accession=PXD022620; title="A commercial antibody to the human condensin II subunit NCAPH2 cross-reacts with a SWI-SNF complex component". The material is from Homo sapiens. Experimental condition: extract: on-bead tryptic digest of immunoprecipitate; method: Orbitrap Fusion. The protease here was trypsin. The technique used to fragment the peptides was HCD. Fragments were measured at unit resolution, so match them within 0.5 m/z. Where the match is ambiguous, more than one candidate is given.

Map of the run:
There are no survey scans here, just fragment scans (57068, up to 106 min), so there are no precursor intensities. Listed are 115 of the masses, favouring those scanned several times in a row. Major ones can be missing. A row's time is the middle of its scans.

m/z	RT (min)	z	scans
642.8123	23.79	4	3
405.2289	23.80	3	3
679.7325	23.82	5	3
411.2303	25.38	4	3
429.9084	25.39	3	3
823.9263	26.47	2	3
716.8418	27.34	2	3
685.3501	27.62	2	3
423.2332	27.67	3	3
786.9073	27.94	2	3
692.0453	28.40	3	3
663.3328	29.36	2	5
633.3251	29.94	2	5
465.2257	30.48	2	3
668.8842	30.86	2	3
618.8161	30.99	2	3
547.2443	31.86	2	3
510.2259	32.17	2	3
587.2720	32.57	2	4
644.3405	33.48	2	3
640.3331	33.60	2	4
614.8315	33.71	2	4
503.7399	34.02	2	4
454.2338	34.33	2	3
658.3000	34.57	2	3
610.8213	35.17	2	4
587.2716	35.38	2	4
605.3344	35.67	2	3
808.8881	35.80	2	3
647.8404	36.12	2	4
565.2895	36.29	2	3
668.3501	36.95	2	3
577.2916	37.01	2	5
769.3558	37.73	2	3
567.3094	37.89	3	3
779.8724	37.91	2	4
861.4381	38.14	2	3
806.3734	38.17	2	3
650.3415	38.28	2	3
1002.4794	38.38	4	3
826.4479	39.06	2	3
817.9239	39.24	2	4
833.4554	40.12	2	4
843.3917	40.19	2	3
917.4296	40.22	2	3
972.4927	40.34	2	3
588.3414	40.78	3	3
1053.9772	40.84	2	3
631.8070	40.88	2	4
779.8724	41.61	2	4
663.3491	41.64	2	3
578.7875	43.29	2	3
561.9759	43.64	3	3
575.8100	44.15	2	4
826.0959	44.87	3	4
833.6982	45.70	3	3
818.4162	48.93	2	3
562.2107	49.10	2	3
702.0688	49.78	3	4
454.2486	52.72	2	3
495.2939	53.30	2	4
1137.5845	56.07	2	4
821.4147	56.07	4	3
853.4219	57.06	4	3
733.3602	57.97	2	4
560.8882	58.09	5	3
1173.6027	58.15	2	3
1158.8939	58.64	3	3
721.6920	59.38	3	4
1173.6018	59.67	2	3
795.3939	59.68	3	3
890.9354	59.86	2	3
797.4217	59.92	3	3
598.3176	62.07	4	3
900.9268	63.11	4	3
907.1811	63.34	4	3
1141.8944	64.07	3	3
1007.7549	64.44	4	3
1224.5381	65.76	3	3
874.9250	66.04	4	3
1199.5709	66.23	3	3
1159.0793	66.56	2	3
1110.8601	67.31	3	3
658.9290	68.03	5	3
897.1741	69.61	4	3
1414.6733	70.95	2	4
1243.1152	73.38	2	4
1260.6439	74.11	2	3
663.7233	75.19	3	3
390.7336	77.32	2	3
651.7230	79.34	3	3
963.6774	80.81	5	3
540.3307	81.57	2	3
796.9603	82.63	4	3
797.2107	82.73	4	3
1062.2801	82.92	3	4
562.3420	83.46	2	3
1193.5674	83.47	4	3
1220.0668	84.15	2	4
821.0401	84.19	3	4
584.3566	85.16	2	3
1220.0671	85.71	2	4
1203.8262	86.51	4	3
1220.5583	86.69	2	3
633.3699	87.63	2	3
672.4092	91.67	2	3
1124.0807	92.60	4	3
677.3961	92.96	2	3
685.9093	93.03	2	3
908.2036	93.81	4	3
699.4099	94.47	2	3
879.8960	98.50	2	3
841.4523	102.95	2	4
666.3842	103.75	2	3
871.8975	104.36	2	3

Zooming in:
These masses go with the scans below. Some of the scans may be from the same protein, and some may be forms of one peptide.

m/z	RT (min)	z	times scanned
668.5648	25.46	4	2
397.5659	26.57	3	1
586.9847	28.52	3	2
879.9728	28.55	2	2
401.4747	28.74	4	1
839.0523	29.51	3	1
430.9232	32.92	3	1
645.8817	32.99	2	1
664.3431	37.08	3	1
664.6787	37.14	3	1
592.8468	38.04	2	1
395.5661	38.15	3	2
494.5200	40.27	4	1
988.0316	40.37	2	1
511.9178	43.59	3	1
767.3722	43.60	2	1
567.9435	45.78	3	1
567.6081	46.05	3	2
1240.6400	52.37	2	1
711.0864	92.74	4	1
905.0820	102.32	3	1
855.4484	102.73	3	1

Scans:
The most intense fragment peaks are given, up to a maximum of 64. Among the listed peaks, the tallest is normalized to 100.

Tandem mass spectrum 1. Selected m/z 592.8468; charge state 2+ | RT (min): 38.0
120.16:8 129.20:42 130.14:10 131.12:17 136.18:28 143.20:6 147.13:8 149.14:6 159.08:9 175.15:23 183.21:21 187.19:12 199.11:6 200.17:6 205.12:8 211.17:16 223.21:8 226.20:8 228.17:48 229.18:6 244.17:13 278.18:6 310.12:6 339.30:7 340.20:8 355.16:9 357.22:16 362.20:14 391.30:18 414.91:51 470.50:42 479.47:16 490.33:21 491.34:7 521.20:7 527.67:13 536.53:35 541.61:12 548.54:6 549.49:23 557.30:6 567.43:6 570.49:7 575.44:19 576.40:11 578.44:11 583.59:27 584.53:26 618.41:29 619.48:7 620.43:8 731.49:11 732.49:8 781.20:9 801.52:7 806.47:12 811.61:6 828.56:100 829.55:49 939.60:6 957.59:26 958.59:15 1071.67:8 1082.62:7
Suggested sequence: LNEPIKVLCR, 90%
Protein: Structural maintenance of chromosomes protein 4 (SMC4, Q9NTJ3)
Explained peaks: 828.56 y7, 414.91 y7 2+, 829.55 y7 iso1, 228.17 b2, 470.50 y8-H2O 2+, 536.53 y9 2+, 618.41 y5, 957.59 y8, 175.15 y1, 490.33 y4, 391.30 y3, 479.47 y8 2+, 357.22 b3, 211.17 b2-NH3, 958.59 y8 iso1, 731.49 y6, 340.20 b3-NH3, 1071.67 y9, 619.48 y5 iso1, 491.34 y4 iso1, 200.17 a2, 278.18 y2, 939.60 y8-H2O, 811.61 y7-NH3, 567.43 b5

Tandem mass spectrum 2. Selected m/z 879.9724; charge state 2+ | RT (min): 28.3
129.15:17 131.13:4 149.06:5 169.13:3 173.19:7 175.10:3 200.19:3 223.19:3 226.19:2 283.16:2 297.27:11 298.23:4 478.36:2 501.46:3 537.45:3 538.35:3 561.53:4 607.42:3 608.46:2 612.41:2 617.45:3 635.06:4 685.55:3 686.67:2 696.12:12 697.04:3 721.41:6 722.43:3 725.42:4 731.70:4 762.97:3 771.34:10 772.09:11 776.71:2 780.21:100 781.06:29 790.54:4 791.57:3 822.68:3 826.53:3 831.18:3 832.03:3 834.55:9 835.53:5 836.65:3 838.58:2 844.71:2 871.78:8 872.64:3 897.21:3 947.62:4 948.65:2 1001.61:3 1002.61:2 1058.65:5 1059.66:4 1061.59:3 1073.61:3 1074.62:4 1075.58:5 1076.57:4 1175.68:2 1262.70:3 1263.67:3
Suggested sequence: SIPAKSNNIINETTTR, 99%
Protein: Structural maintenance of chromosomes protein 4 (SMC4, Q9NTJ3)
Explained peaks: 780.21 y14 2+, 696.12 y12 2+, 771.34 y14-H2O 2+ or y14-NH3 2+, 834.55 y7, 173.19 a2, 721.41 y6, 835.53 y7 iso1, 947.62 y8, 722.43 y6 iso1, 1262.70 y11, 1061.59 y9, 175.10 y1, 607.42 y5, 1175.68 y10, 478.36 y4, 948.65 y8 iso1

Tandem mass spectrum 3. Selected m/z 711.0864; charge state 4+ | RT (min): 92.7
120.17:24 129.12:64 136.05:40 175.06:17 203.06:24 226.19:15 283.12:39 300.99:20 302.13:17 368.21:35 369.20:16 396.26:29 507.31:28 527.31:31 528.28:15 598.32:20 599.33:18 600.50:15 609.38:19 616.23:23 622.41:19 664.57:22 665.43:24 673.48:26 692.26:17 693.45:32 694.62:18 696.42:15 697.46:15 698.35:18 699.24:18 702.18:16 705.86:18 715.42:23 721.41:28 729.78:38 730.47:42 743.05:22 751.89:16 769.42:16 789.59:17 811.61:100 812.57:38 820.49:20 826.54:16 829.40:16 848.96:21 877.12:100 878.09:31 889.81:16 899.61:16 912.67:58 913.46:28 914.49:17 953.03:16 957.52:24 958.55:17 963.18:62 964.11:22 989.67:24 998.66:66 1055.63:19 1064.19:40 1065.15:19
Suggested sequence: EGNIMAVMATAMYLQMEHVVDTCRK, 90%
Protein: B-cell lymphoma 6 protein (BCL6, P41182)
Explained peaks: 811.61 y13 2+, 877.12 y14 2+, 998.66 y17 2+, 129.12 y1-H2O, 963.18 y16 2+, 912.67 y15 2+, 136.05 immonium Y, 1064.19 y18 2+, 283.12 b3-H2O, 729.78 y12 2+, 527.31 b5-H2O, 396.26 b4-H2O, 721.41 y6, 507.31 y4, 673.48 y11 2+, 957.52 y8, 715.42 b7, 616.23 b6, 743.05 y19 3+, 598.32 b6-H2O, 820.49 y7, 300.99 b3, 622.41 y5, 698.35 b7-NH3, 958.55 y8 iso1, 692.26 b13 2+, 829.40 b8-NH3, 697.46 b7-H2O

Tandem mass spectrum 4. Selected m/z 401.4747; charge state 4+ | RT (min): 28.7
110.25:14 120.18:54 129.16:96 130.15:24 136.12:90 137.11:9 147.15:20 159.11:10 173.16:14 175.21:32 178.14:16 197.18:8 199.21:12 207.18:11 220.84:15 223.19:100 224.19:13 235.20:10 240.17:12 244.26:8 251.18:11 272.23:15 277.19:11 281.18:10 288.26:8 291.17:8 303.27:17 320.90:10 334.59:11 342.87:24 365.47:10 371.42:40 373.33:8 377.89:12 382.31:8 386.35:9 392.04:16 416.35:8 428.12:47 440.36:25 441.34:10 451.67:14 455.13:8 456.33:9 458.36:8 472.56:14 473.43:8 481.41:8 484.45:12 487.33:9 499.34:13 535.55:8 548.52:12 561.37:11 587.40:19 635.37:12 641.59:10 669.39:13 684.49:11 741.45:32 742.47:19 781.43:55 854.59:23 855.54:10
Suggested sequence: SYAGEKILGPFHKR, 99%
Protein: Structural maintenance of chromosomes protein 4 (SMC4, Q9NTJ3)
Explained peaks: 223.19 a2, 136.12 immonium Y, 120.18 immonium F, 428.12 y7 2+ or y11 3+, 371.42 y6 2+, 175.21 y1, 741.45 y6, 440.36 y3, 342.87 y5 2+, 854.59 y7, 587.40 y4, 742.47 y6 iso1, 303.27 y2, 220.84 y3 2+, 110.25 immonium H, 548.52 y9 2+, 484.45 y8 2+, 251.18 b2, 684.49 y5, 441.34 y3 iso1, 855.54 y7 iso1, 641.59 y11 2+

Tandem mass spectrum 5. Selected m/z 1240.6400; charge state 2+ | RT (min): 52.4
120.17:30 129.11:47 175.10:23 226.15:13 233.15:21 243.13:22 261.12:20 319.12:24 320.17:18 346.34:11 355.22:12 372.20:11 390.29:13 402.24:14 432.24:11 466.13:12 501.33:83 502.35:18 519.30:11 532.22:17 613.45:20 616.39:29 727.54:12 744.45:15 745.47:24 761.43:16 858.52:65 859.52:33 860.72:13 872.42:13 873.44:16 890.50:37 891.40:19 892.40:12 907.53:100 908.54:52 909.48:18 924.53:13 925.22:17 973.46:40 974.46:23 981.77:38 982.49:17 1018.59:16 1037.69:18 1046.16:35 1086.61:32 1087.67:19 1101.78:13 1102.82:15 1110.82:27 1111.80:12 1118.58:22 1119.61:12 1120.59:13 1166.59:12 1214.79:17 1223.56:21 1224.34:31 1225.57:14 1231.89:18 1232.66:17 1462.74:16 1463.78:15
Suggested sequence: FIEENKEKFTQLDLEDVQVR, 99%
Protein: Structural maintenance of chromosomes protein 4 (SMC4, Q9NTJ3)
Explained peaks: 501.33 y4, 858.52 y7, 973.46 y8, 981.77 y16 2+, 890.50 b7, 1046.16 y17 2+, 859.52 y7 iso1, 1086.61 y9, 616.39 y5, 1110.82 y18 2+, 745.47 y6, 175.10 y1, 974.46 y8 iso1, 243.13 b2-H2O, 233.15 a2, 261.12 b2, 891.40 b7 iso1, 1087.67 y9 iso1, 1231.89 p-H2O 2+, 502.35 y4 iso1, 1214.79 y10, 1018.59 b8, 1462.74 y12, 873.44 b7-NH3, 761.43 b6, 744.45 b6-NH3, 1463.78 y12 iso1, 402.24 y3, 1101.78 y18-H2O 2+, 872.42 b7-H2O, 390.29 b3, 519.30 b4, 372.20 b3-H2O

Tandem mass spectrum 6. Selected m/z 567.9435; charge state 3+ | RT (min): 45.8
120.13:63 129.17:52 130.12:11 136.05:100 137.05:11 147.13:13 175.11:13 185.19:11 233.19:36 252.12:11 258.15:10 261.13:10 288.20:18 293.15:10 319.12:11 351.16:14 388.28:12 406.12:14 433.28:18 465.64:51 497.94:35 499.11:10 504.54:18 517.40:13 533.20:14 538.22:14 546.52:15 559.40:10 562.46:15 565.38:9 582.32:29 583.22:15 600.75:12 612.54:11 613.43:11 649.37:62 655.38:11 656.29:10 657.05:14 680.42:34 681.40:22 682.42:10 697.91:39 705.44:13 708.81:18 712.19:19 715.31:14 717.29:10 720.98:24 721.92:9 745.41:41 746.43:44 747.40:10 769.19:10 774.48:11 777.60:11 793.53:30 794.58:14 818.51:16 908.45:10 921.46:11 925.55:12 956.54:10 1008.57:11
Suggested sequence: NHVCQYYIYELQK with an M+1 precursor, 90%
Protein: Structural maintenance of chromosomes protein 4 (SMC4, Q9NTJ3)
Explained peaks: 136.05 immonium Y, 129.17 y1-H2O, 745.41 b6, 680.42 y5, 793.53 y6, 582.32 b5, 351.16 b3, 794.58 y6 iso1, 147.13 y1, 517.40 y4, 388.28 y3, 252.12 b2, 956.54 y7, 908.45 b7, 565.38 b5-NH3

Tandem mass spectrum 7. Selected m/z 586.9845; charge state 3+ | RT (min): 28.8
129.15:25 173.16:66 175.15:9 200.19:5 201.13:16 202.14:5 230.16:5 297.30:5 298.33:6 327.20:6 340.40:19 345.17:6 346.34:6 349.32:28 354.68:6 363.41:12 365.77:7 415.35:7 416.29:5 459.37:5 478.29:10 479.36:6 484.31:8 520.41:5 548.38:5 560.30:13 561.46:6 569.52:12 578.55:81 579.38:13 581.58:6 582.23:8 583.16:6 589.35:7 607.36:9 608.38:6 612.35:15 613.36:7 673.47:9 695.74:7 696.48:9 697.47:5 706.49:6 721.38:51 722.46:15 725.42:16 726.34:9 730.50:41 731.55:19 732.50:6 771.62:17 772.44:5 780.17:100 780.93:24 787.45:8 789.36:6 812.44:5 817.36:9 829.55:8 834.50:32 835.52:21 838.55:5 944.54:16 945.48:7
The same neutral mass as scan 2, at another charge and at about the same time. The peaks in common include that scan's y1, y4, y5, y6, y7 and y14 2+.
Suggested sequence: SIPAKSNNIINETTTR, 99%
Protein: Structural maintenance of chromosomes protein 4 (SMC4, Q9NTJ3)
Explained peaks: 780.17 y14 2+, 173.16 a2, 721.38 y6, 834.50 y7, 835.52 y7 iso1, 201.13 b2, 722.46 y6 iso1, 478.29 y4, 607.36 y5, 817.36 y7-NH3, 175.15 y1, 589.35 y5-H2O, 298.33 b3, 812.44 b8

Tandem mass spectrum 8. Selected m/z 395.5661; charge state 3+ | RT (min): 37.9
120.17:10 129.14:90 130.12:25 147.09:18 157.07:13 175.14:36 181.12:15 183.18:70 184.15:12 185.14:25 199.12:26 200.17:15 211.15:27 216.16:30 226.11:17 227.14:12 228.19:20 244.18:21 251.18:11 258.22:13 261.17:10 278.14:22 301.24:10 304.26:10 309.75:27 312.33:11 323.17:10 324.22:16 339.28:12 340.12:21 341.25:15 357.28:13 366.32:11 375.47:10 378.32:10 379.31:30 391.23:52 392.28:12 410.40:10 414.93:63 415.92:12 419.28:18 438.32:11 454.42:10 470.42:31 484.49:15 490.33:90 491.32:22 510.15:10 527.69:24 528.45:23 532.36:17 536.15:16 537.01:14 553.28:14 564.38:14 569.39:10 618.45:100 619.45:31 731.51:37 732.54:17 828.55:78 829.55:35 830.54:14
Same neutral mass as scan 1, at another charge and at about the same time. Recurring here: that scan's y1, y2, y3, y4, y5, y6, y7 and y7 2+.
Suggested sequence: LNEPIKVLCR, 90%
Protein: Structural maintenance of chromosomes protein 4 (SMC4, Q9NTJ3)
Explained peaks: 618.45 y5, 490.33 y4, 828.55 y7, 414.93 y7 2+, 391.23 y3, 731.51 y6, 175.14 y1, 829.55 y7 iso1, 619.45 y5 iso1, 309.75 y5 2+, 211.15 b2-NH3, 278.14 y2, 491.32 y4 iso1, 228.19 b2, 732.54 y6 iso1, 357.28 b3, 392.28 y3 iso1, 339.28 b6-H2O 2+ or b3-H2O, 366.32 y6 2+, 261.17 y2-NH3, 454.42 b8 2+

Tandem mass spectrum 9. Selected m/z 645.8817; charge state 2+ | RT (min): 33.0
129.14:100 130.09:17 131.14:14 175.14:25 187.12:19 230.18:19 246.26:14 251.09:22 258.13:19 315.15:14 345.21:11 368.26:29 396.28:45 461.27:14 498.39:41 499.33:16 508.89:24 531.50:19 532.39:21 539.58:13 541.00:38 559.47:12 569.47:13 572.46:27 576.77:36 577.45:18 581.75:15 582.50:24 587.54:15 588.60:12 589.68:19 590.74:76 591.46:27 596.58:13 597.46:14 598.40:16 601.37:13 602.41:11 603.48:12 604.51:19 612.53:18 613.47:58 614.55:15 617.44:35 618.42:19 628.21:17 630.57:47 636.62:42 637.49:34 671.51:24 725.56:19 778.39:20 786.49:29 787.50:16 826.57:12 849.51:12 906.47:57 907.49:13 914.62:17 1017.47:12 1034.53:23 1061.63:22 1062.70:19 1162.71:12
Suggested sequence: KTFKDVGNLLR, 99%
Protein: Structural maintenance of chromosomes protein 4 (SMC4, Q9NTJ3)
Explained peaks: 636.62 p-H2O 2+, 498.39 y4-NH3, 786.49 y7, 572.46 y5, 175.14 y1, 671.51 y6, 1061.63 y9, 531.50 y9 2+, 230.18 b2, 914.62 y8, 787.50 y7 iso1, 499.33 y4-NH3 iso1, 1162.71 y10

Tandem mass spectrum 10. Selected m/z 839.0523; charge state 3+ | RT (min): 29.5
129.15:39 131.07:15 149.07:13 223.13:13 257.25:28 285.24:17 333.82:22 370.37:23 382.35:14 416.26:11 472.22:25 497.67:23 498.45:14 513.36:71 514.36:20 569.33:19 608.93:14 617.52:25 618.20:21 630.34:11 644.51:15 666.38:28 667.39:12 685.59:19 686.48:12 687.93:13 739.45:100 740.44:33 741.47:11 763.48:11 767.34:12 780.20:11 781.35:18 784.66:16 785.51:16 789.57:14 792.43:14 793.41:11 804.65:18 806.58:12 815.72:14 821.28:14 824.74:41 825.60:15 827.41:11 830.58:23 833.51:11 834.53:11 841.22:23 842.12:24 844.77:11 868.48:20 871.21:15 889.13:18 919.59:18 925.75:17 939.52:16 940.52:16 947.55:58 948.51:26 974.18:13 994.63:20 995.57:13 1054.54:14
Suggested sequence: REEGPPPPSPDGASSDAEPEPPSGR, 99%
Protein: Structural maintenance of chromosomes protein 4 (SMC4, Q9NTJ3)
Explained peaks: 739.45 y7, 513.36 y5, 947.55 b9, 824.74 b17 2+, 129.15 a1, 740.44 y7 iso1, 257.25 y5 2+, 666.38 b6, 948.51 b9 iso1, 472.22 b4, 370.37 y7 2+, 333.82 b6 2+, 514.36 y5 iso1, 868.48 y8, 569.33 b5, 889.13 b18 2+, 285.24 b5 2+, 925.75 y19 2+, 939.52 y9, 644.51 b13 2+, 1054.54 y10, 382.35 b7 2+, 608.93 b12 2+, 687.93 b14 2+, 974.18 y20 2+, 667.39 b6 iso1, 763.48 b7, 416.26 y4

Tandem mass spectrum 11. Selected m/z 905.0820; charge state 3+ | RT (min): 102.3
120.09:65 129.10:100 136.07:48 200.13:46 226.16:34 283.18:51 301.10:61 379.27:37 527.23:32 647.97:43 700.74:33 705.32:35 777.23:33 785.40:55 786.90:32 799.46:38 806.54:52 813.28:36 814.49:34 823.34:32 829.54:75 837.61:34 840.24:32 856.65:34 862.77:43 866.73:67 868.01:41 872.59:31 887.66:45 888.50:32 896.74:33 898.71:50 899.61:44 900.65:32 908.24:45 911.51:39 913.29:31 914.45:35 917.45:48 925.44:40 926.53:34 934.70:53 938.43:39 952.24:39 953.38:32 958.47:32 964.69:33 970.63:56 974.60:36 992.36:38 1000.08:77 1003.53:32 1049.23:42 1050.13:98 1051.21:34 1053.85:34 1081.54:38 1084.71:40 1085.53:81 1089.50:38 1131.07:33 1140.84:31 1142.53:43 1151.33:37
Relative to scan 3, this peptide measures about 128.09 Da lighter. Shared peaks include that scan's b3. Moved by the same mass, divided by the ion's charge: that scan's y4 to 379.27 (y3 here), y8 to 829.54 (y7 here), y17 2+ to 934.70 (y16 2+ here), y18 2+ to 1000.08 (y17 2+ here).
Suggested sequence: EGNIMAVMATAMYLQMEHVVDTCR, 90%
Protein: B-cell lymphoma 6 protein (BCL6, P41182)
Explained peaks: 1000.08 y17 2+, 829.54 y7, 301.10 b3, 934.70 y16 2+, 917.45 b9, 136.07 immonium Y, 1089.50 y9 or b11, 379.27 y3, 813.28 y13 2+ or b15 2+, 958.47 y8

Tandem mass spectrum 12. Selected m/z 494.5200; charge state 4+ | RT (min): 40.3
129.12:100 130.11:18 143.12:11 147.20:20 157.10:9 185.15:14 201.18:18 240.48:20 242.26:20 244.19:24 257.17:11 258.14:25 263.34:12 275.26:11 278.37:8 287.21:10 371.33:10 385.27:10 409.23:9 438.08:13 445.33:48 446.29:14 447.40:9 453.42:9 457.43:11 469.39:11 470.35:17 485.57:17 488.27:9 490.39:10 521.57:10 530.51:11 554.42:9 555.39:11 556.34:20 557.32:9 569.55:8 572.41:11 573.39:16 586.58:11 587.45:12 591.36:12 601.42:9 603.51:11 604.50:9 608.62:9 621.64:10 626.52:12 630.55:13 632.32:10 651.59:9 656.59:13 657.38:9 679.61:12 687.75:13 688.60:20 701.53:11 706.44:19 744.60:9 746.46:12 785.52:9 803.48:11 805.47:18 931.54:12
Suggested sequence: LKEVMDSLKQETQGLQK, 99%
Protein: Structural maintenance of chromosomes protein 4 (SMC4, Q9NTJ3)
Explained peaks: 129.12 y1-H2O, 445.33 y4, 258.14 y2-NH3, 147.20 y1, 556.34 y5-NH3, 242.26 b2, 470.35 b4, 573.39 y5, 446.29 y4 iso1, 630.55 y11 2+, 931.54 y8 or y16 2+, 275.26 y2, 530.51 y9 2+, 257.17 y2-H2O, 803.48 y7 or b7, 555.39 y5-H2O, 490.39 p-H2O 4+, 601.42 b5, 651.59 b11 2+, 557.32 y5-NH3 iso1

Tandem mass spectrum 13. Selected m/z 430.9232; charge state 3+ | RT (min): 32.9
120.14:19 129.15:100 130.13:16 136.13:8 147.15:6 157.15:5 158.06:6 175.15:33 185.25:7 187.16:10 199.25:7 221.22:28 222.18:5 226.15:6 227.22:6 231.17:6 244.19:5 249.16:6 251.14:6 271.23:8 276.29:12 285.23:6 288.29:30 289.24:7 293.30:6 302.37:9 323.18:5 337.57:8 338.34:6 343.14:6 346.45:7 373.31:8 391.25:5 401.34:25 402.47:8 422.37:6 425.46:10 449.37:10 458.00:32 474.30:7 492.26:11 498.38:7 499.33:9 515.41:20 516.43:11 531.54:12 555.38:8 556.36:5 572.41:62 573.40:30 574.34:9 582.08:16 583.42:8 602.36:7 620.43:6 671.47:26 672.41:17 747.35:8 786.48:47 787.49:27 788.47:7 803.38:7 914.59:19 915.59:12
Same neutral mass as scan 9, in a different charge state and at about the same time. Shared peaks include that scan's y1, y5, y6, y7, y8 and y9 2+.
Suggested sequence: KTFKDVGNLLR, 99%
Protein: Structural maintenance of chromosomes protein 4 (SMC4, Q9NTJ3)
Explained peaks: 572.41 y5, 786.48 y7, 175.15 y1, 458.00 y8 2+, 573.40 y5 iso1, 288.29 y2, 787.49 y7 iso1, 671.47 y6, 401.34 y3, 515.41 y4, 120.14 immonium F, 914.59 y8, 582.08 y10 2+, 915.59 y8 iso1, 531.54 y9 2+, 271.23 y2-NH3, 555.38 y5-NH3, 402.47 y3 iso1, 498.38 y4-NH3, 602.36 b5-H2O, 620.43 b5, 157.15 y1-H2O

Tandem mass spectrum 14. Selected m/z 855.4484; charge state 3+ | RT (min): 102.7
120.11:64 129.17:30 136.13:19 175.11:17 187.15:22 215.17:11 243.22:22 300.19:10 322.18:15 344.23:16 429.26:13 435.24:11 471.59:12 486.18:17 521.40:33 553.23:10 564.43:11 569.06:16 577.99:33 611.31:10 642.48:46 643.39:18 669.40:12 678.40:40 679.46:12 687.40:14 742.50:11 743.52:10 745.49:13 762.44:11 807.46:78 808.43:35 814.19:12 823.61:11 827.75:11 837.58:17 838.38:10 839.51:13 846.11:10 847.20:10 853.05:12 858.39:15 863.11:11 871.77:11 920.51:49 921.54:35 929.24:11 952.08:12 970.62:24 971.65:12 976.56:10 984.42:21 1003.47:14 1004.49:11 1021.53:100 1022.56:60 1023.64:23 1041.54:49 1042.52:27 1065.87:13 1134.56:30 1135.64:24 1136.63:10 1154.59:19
Suggested sequence: DALEGEKNIAIEFLTLENEIFR, 99%
Protein: Structural maintenance of chromosomes protein 4 (SMC4, Q9NTJ3)
Explained peaks: 1021.53 y8, 807.46 y6, 120.11 immonium F, 1022.56 y8 iso1, 920.51 y7, 1041.54 b10, 642.48 b12 2+, 678.40 y5, 921.54 y7 iso1, 808.43 y6 iso1, 577.99 b11 2+, 521.40 b10 2+, 1134.56 y9, 1042.52 b10 iso1, 1135.64 y9 iso1, 970.62 b9, 187.15 b2, 1154.59 b11, 175.11 y1, 486.18 b5, 569.06 b11-H2O 2+, 322.18 y2, 1065.87 b19 2+, 429.26 b4, 839.51 b8-H2O, 971.65 b9 iso1, 679.46 y5 iso1, 435.24 y3, 564.43 y4, 762.44 y12 2+, 300.19 b3

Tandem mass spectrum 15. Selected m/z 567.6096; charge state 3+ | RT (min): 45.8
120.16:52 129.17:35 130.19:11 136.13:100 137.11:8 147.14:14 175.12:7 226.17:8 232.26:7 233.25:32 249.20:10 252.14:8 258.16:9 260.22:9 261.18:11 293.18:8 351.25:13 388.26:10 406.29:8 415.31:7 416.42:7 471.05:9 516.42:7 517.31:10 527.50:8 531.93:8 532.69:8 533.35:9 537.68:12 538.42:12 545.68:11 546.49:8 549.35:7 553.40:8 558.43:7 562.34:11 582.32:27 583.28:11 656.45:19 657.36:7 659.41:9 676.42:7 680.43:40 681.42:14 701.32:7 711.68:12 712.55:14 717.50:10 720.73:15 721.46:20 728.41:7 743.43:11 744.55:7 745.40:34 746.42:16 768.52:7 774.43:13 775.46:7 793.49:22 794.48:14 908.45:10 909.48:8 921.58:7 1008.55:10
Suggested sequence: NHVCQYYIYELQK, 90%
Protein: Structural maintenance of chromosomes protein 4 (SMC4, Q9NTJ3)
Explained peaks: 136.13 immonium Y, 680.43 y5, 129.17 y1-H2O, 745.40 b6, 582.32 b5, 793.49 y6, 746.42 b6 iso1, 681.42 y5 iso1, 147.14 y1, 794.48 y6 iso1, 351.25 b3, 583.28 b5 iso1, 517.31 y4, 388.26 y3, 908.45 b7, 252.14 b2, 728.41 b6-NH3

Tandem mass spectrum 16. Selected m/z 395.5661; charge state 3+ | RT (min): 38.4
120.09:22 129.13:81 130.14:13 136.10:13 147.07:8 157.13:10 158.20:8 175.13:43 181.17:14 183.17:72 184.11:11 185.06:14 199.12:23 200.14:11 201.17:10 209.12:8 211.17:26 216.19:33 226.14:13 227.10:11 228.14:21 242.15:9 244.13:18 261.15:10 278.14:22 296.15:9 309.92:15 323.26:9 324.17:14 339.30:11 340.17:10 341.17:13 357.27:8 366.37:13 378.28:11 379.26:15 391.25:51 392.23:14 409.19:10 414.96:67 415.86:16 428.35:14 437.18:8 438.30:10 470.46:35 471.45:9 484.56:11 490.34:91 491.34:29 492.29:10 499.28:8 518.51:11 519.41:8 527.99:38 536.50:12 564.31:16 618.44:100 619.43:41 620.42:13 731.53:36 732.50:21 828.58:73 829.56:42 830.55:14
The same precursor as scan 8. Shared peaks include scan 8's y3, y4, y5, y5 2+, y6, y6 2+, y7 and y7 2+.
Suggested sequence: LNEPIKVLCR, 90%
Protein: Structural maintenance of chromosomes protein 4 (SMC4, Q9NTJ3)
Explained peaks: 618.44 y5, 490.34 y4, 828.58 y7, 414.96 y7 2+, 391.25 y3, 175.13 y1, 829.56 y7 iso1, 619.43 y5 iso1, 731.53 y6, 491.34 y4 iso1, 211.17 b2-NH3, 278.14 y2, 228.14 b2, 732.50 y6 iso1, 309.92 y5 2+, 392.23 y3 iso1, 366.37 y6 2+, 536.50 y9 2+, 339.30 b6-H2O 2+ or b3-H2O, 261.15 y2-NH3, 157.13 y1-H2O, 357.27 b3, 437.18 b4-NH3

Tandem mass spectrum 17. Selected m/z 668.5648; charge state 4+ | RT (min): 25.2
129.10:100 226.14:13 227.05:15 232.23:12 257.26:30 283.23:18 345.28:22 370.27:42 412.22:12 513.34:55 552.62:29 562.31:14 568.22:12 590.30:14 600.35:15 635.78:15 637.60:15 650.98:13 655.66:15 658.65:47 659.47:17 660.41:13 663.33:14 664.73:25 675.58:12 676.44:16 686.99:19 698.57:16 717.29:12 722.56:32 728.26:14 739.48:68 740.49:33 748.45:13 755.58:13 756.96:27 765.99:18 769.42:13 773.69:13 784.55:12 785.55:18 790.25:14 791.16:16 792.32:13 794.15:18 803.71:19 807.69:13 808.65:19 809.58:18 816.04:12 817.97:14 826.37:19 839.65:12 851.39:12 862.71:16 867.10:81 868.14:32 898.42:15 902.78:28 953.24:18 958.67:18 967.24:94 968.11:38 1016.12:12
Against scan 10, the neutral mass is about 156.10 Da heavier. Recurring here: that scan's y5, y5 2+, y7 and y7 2+. Moved by the same mass, divided by the ion's charge: scan 10's b12 2+ to 686.99 (b13 2+ here), b13 2+ to 722.56 (b14 2+ here), b14 2+ to 765.99 (b15 2+ here), b17 2+ to 902.78 (b18 2+ here), b18 2+ to 967.24 (b19 2+ here).
Suggested sequence: RREEGPPPPSPDGASSDAEPEPPSGR, 99%
Protein: Structural maintenance of chromosomes protein 4 (SMC4, Q9NTJ3)
Explained peaks: 129.10 a1, 967.24 b19 2+, 867.10 b17 2+, 739.48 y7, 513.34 y5, 658.65 b12 2+, 370.27 y7 2+, 740.49 y7 iso1, 722.56 b14 2+, 257.26 y5 2+, 552.62 b10 2+, 902.78 b18 2+, 686.99 b13 2+, 765.99 b15 2+, 851.39 y8-NH3, 232.23 y2

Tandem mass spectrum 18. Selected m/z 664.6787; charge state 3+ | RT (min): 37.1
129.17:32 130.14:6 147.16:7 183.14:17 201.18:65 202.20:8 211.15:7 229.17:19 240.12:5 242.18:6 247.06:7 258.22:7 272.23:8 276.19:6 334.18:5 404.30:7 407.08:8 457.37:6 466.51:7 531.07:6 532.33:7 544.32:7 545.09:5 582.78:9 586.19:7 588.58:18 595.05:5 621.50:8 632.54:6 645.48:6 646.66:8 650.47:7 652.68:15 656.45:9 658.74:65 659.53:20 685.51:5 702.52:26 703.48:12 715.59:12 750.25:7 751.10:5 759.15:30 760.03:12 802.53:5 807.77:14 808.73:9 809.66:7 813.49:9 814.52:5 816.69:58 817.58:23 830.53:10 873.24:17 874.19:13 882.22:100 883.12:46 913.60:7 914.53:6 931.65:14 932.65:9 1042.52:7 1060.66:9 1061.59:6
Suggested sequence: EVMDSLKQETQGLQKEK with an M+1 precursor, 99%
Protein: Structural maintenance of chromosomes protein 4 (SMC4, Q9NTJ3)
Explained peaks: 882.22 y15 2+, 201.18 a2, 816.69 y14 2+, 129.17 y1-H2O, 759.15 y13 2+, 702.52 y6, 229.17 b2, 588.58 y15 3+, 873.24 y15-H2O 2+, 931.65 y8 or y16 2+, 703.48 y6 iso1, 715.59 y12 2+, 830.53 y7, 1060.66 y9 or b9, 813.49 y7-NH3, 532.33 y4, 211.15 b2-H2O, 258.22 y2-H2O, 404.30 y3, 544.32 b5-H2O, 147.16 y1, 276.19 y2, 595.05 y10 2+, 685.51 y6-NH3, 814.52 y7-NH3 iso1

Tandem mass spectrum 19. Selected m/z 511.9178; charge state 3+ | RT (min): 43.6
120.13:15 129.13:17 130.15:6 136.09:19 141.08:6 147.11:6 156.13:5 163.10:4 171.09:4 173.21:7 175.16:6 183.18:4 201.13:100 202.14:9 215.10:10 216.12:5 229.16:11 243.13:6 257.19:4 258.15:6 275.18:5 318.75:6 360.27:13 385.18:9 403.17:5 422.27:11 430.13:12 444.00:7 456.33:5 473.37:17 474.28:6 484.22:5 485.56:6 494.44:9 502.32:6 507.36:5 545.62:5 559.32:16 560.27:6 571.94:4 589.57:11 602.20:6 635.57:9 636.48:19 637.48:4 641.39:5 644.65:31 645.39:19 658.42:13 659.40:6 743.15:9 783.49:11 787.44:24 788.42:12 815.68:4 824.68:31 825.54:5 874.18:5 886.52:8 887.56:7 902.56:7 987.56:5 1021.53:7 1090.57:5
Suggested sequence: DIQSCTVEVHFQK, 90%
Protein: Structural maintenance of chromosomes protein 4 (SMC4, Q9NTJ3)
Explained peaks: 201.13 a2, 787.44 y6, 129.13 y1-H2O, 559.32 y4, 120.13 immonium F, 658.42 y5, 788.42 y6 iso1, 422.27 y3, 229.16 b2, 589.57 y10 2+, 494.44 y8 2+, 886.52 y7, 444.00 y7 2+, 147.11 y1, 258.15 y2-NH3, 560.27 y4 iso1, 659.40 y5 iso1, 1090.57 y9, 987.56 y8, 275.18 y2, 641.39 y5-NH3

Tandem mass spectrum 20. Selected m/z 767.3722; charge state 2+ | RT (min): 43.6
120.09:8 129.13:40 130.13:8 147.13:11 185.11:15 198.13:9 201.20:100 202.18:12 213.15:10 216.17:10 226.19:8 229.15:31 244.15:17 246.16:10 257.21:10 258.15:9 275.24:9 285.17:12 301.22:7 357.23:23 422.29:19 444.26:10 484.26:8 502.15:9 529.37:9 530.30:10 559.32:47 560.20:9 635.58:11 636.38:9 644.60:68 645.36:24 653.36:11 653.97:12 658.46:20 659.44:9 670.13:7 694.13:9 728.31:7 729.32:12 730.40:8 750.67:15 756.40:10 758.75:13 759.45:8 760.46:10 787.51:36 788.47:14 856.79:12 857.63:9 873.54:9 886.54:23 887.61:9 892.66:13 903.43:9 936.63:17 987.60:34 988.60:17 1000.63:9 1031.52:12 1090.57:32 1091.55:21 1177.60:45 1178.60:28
Same neutral mass as scan 19, in a different charge state and at about the same time. Recurring here: scan 19's y2, y3, y4, y5, y6, y7, y8 and y9.
Suggested sequence: DIQSCTVEVHFQK, 90%
Protein: Structural maintenance of chromosomes protein 4 (SMC4, Q9NTJ3)
Explained peaks: 201.20 a2, 644.60 y11-H2O 2+, 559.32 y4, 1177.60 y10, 129.13 y1-H2O, 787.51 y6, 987.60 y8, 1090.57 y9, 229.15 b2, 1178.60 y10 iso1, 357.23 b3, 886.54 y7, 1091.55 y9 iso1, 658.46 y5, 422.29 y3, 988.60 y8 iso1, 788.47 y6 iso1, 729.32 b7-H2O, 653.36 y11 2+, 147.13 y1, 257.21 y2-H2O, 444.26 b4, 530.30 b5-NH3, 887.61 y7 iso1, 659.44 y5 iso1, 560.20 y4 iso1, 275.24 y2, 120.09 immonium F

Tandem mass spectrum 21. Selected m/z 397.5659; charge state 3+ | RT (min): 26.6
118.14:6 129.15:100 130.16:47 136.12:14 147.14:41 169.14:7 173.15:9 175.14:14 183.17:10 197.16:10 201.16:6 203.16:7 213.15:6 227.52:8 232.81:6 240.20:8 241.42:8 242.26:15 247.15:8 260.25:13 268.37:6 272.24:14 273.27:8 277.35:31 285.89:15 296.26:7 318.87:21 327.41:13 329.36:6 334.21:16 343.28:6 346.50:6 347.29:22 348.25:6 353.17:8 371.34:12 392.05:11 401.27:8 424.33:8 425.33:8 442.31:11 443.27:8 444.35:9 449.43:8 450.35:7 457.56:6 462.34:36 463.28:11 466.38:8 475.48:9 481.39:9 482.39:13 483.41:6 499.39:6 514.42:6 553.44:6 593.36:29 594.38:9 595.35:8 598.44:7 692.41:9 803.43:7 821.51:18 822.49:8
Suggested sequence: KLKEVMDSLK, 99%
Protein: Structural maintenance of chromosomes protein 4 (SMC4, Q9NTJ3)
Explained peaks: 129.15 y1-H2O, 147.14 y1, 462.34 y4, 593.36 y5, 347.29 y3, 821.51 y7, 242.26 b2, 482.39 b4-NH3, 260.25 y2, 463.28 y4 iso1, 594.38 y5 iso1, 481.39 b4-H2O, 692.41 y6, 475.48 y8 2+, 444.35 y4-H2O, 822.49 y7 iso1, 803.43 y7-H2O, 598.44 b5, 499.39 b4, 329.36 y3-H2O

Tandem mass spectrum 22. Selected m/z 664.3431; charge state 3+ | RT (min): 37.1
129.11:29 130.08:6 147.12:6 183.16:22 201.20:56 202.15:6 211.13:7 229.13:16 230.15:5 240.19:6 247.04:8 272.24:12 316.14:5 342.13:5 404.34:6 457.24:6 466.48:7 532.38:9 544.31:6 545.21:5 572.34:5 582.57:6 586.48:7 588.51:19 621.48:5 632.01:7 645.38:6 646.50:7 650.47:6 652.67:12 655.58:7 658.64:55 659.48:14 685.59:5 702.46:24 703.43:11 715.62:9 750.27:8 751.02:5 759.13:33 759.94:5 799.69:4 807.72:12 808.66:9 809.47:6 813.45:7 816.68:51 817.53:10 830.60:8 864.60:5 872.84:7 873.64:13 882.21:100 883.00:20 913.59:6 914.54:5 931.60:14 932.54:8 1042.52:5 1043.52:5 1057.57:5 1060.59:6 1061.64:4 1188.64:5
Suggested sequence: EVMDSLKQETQGLQKEK, 99%
Protein: Structural maintenance of chromosomes protein 4 (SMC4, Q9NTJ3)
Explained peaks: 882.21 y15 2+, 201.20 a2, 658.64 p-H2O 3+, 816.68 y14 2+, 759.13 y13 2+, 129.11 y1-H2O, 702.46 y6, 588.51 y15 3+, 229.13 b2, 807.72 y14-H2O 2+, 703.43 y6 iso1, 532.38 y4, 715.62 y12 2+, 830.60 y7, 211.13 b2-H2O, 147.12 y1, 544.31 b5-H2O, 404.34 y3, 342.13 b3-H2O, 1042.52 b9-H2O, 1188.64 y10

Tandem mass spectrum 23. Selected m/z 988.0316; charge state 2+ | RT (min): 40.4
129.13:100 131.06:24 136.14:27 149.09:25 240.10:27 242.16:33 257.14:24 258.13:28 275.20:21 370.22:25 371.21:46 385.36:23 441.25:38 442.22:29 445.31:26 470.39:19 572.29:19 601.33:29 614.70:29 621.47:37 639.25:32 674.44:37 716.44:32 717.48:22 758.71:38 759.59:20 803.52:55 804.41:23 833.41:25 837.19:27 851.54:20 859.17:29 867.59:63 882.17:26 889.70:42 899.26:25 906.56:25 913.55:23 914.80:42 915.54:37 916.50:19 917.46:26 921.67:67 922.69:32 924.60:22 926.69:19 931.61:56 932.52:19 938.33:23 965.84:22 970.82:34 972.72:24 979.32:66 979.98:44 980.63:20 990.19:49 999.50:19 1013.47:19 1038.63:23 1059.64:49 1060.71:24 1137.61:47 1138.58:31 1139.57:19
The same neutral mass as scan 12, in a different charge state and at about the same time. Recurring here: scan 12's b2, b4, b5, y2 and y4.
Suggested sequence: LKEVMDSLKQETQGLQK, 99%
Protein: Structural maintenance of chromosomes protein 4 (SMC4, Q9NTJ3)
Explained peaks: 129.13 y1-H2O, 979.32 p-H2O 2+, 867.59 y15 2+, 931.61 y8, 803.52 y7, 1059.64 y9, 371.21 b3, 674.44 y6, 242.16 b2, 716.44 b6, 601.33 b5, 258.13 y2-NH3, 445.31 y4, 370.22 y3-H2O, 1060.71 y9 iso1, 257.14 y2-H2O, 913.55 y8-H2O, 804.41 y7 iso1, 275.20 y2, 470.39 b4, 932.52 y8 iso1

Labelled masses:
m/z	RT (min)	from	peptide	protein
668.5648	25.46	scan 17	RREEGPPPPSPDGASSDAEPEPPSGR	SMC4
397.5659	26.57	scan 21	KLKEVMDSLK	SMC4
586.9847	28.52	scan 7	SIPAKSNNIINETTTR	SMC4
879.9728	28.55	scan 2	SIPAKSNNIINETTTR	SMC4
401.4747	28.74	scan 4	SYAGEKILGPFHKR	SMC4
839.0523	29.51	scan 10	REEGPPPPSPDGASSDAEPEPPSGR	SMC4
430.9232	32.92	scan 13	KTFKDVGNLLR	SMC4
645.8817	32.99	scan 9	KTFKDVGNLLR	SMC4
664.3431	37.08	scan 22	EVMDSLKQETQGLQKEK	SMC4
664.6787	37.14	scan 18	EVMDSLKQETQGLQKEK with an M+1 precursor	SMC4
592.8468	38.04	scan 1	LNEPIKVLCR	SMC4
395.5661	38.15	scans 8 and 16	LNEPIKVLCR	SMC4
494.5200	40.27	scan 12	LKEVMDSLKQETQGLQK	SMC4
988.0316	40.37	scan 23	LKEVMDSLKQETQGLQK	SMC4
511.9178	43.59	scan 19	DIQSCTVEVHFQK	SMC4
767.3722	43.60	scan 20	DIQSCTVEVHFQK	SMC4
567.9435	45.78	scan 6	NHVCQYYIYELQK with an M+1 precursor	SMC4
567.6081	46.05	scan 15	NHVCQYYIYELQK	SMC4
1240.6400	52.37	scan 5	FIEENKEKFTQLDLEDVQVR	SMC4
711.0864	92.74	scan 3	EGNIMAVMATAMYLQMEHVVDTCRK	BCL6
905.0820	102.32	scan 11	EGNIMAVMATAMYLQMEHVVDTCR	BCL6
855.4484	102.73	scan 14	DALEGEKNIAIEFLTLENEIFR	SMC4

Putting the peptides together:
- Scans 1, 2, 4, 5, 6, 7, 8, 9, 10, 12, 13, 14, 15, 16, 17, 18, 19, 20, 21, 22 and 23: 13 peptides of Structural maintenance of chromosomes protein 4 (SMC4, Q9NTJ3). These scans cover residues 13-38, 94-107, 154-166, 204-214, 263-272, 296-317, 320-332, 382-401, 430-445 and 459-478 of its 1288 residues.
- Scans 3 and 11: 2 peptides of B-cell lymphoma 6 protein (BCL6, P41182). These scans cover residues 99-123 of its 706 residues.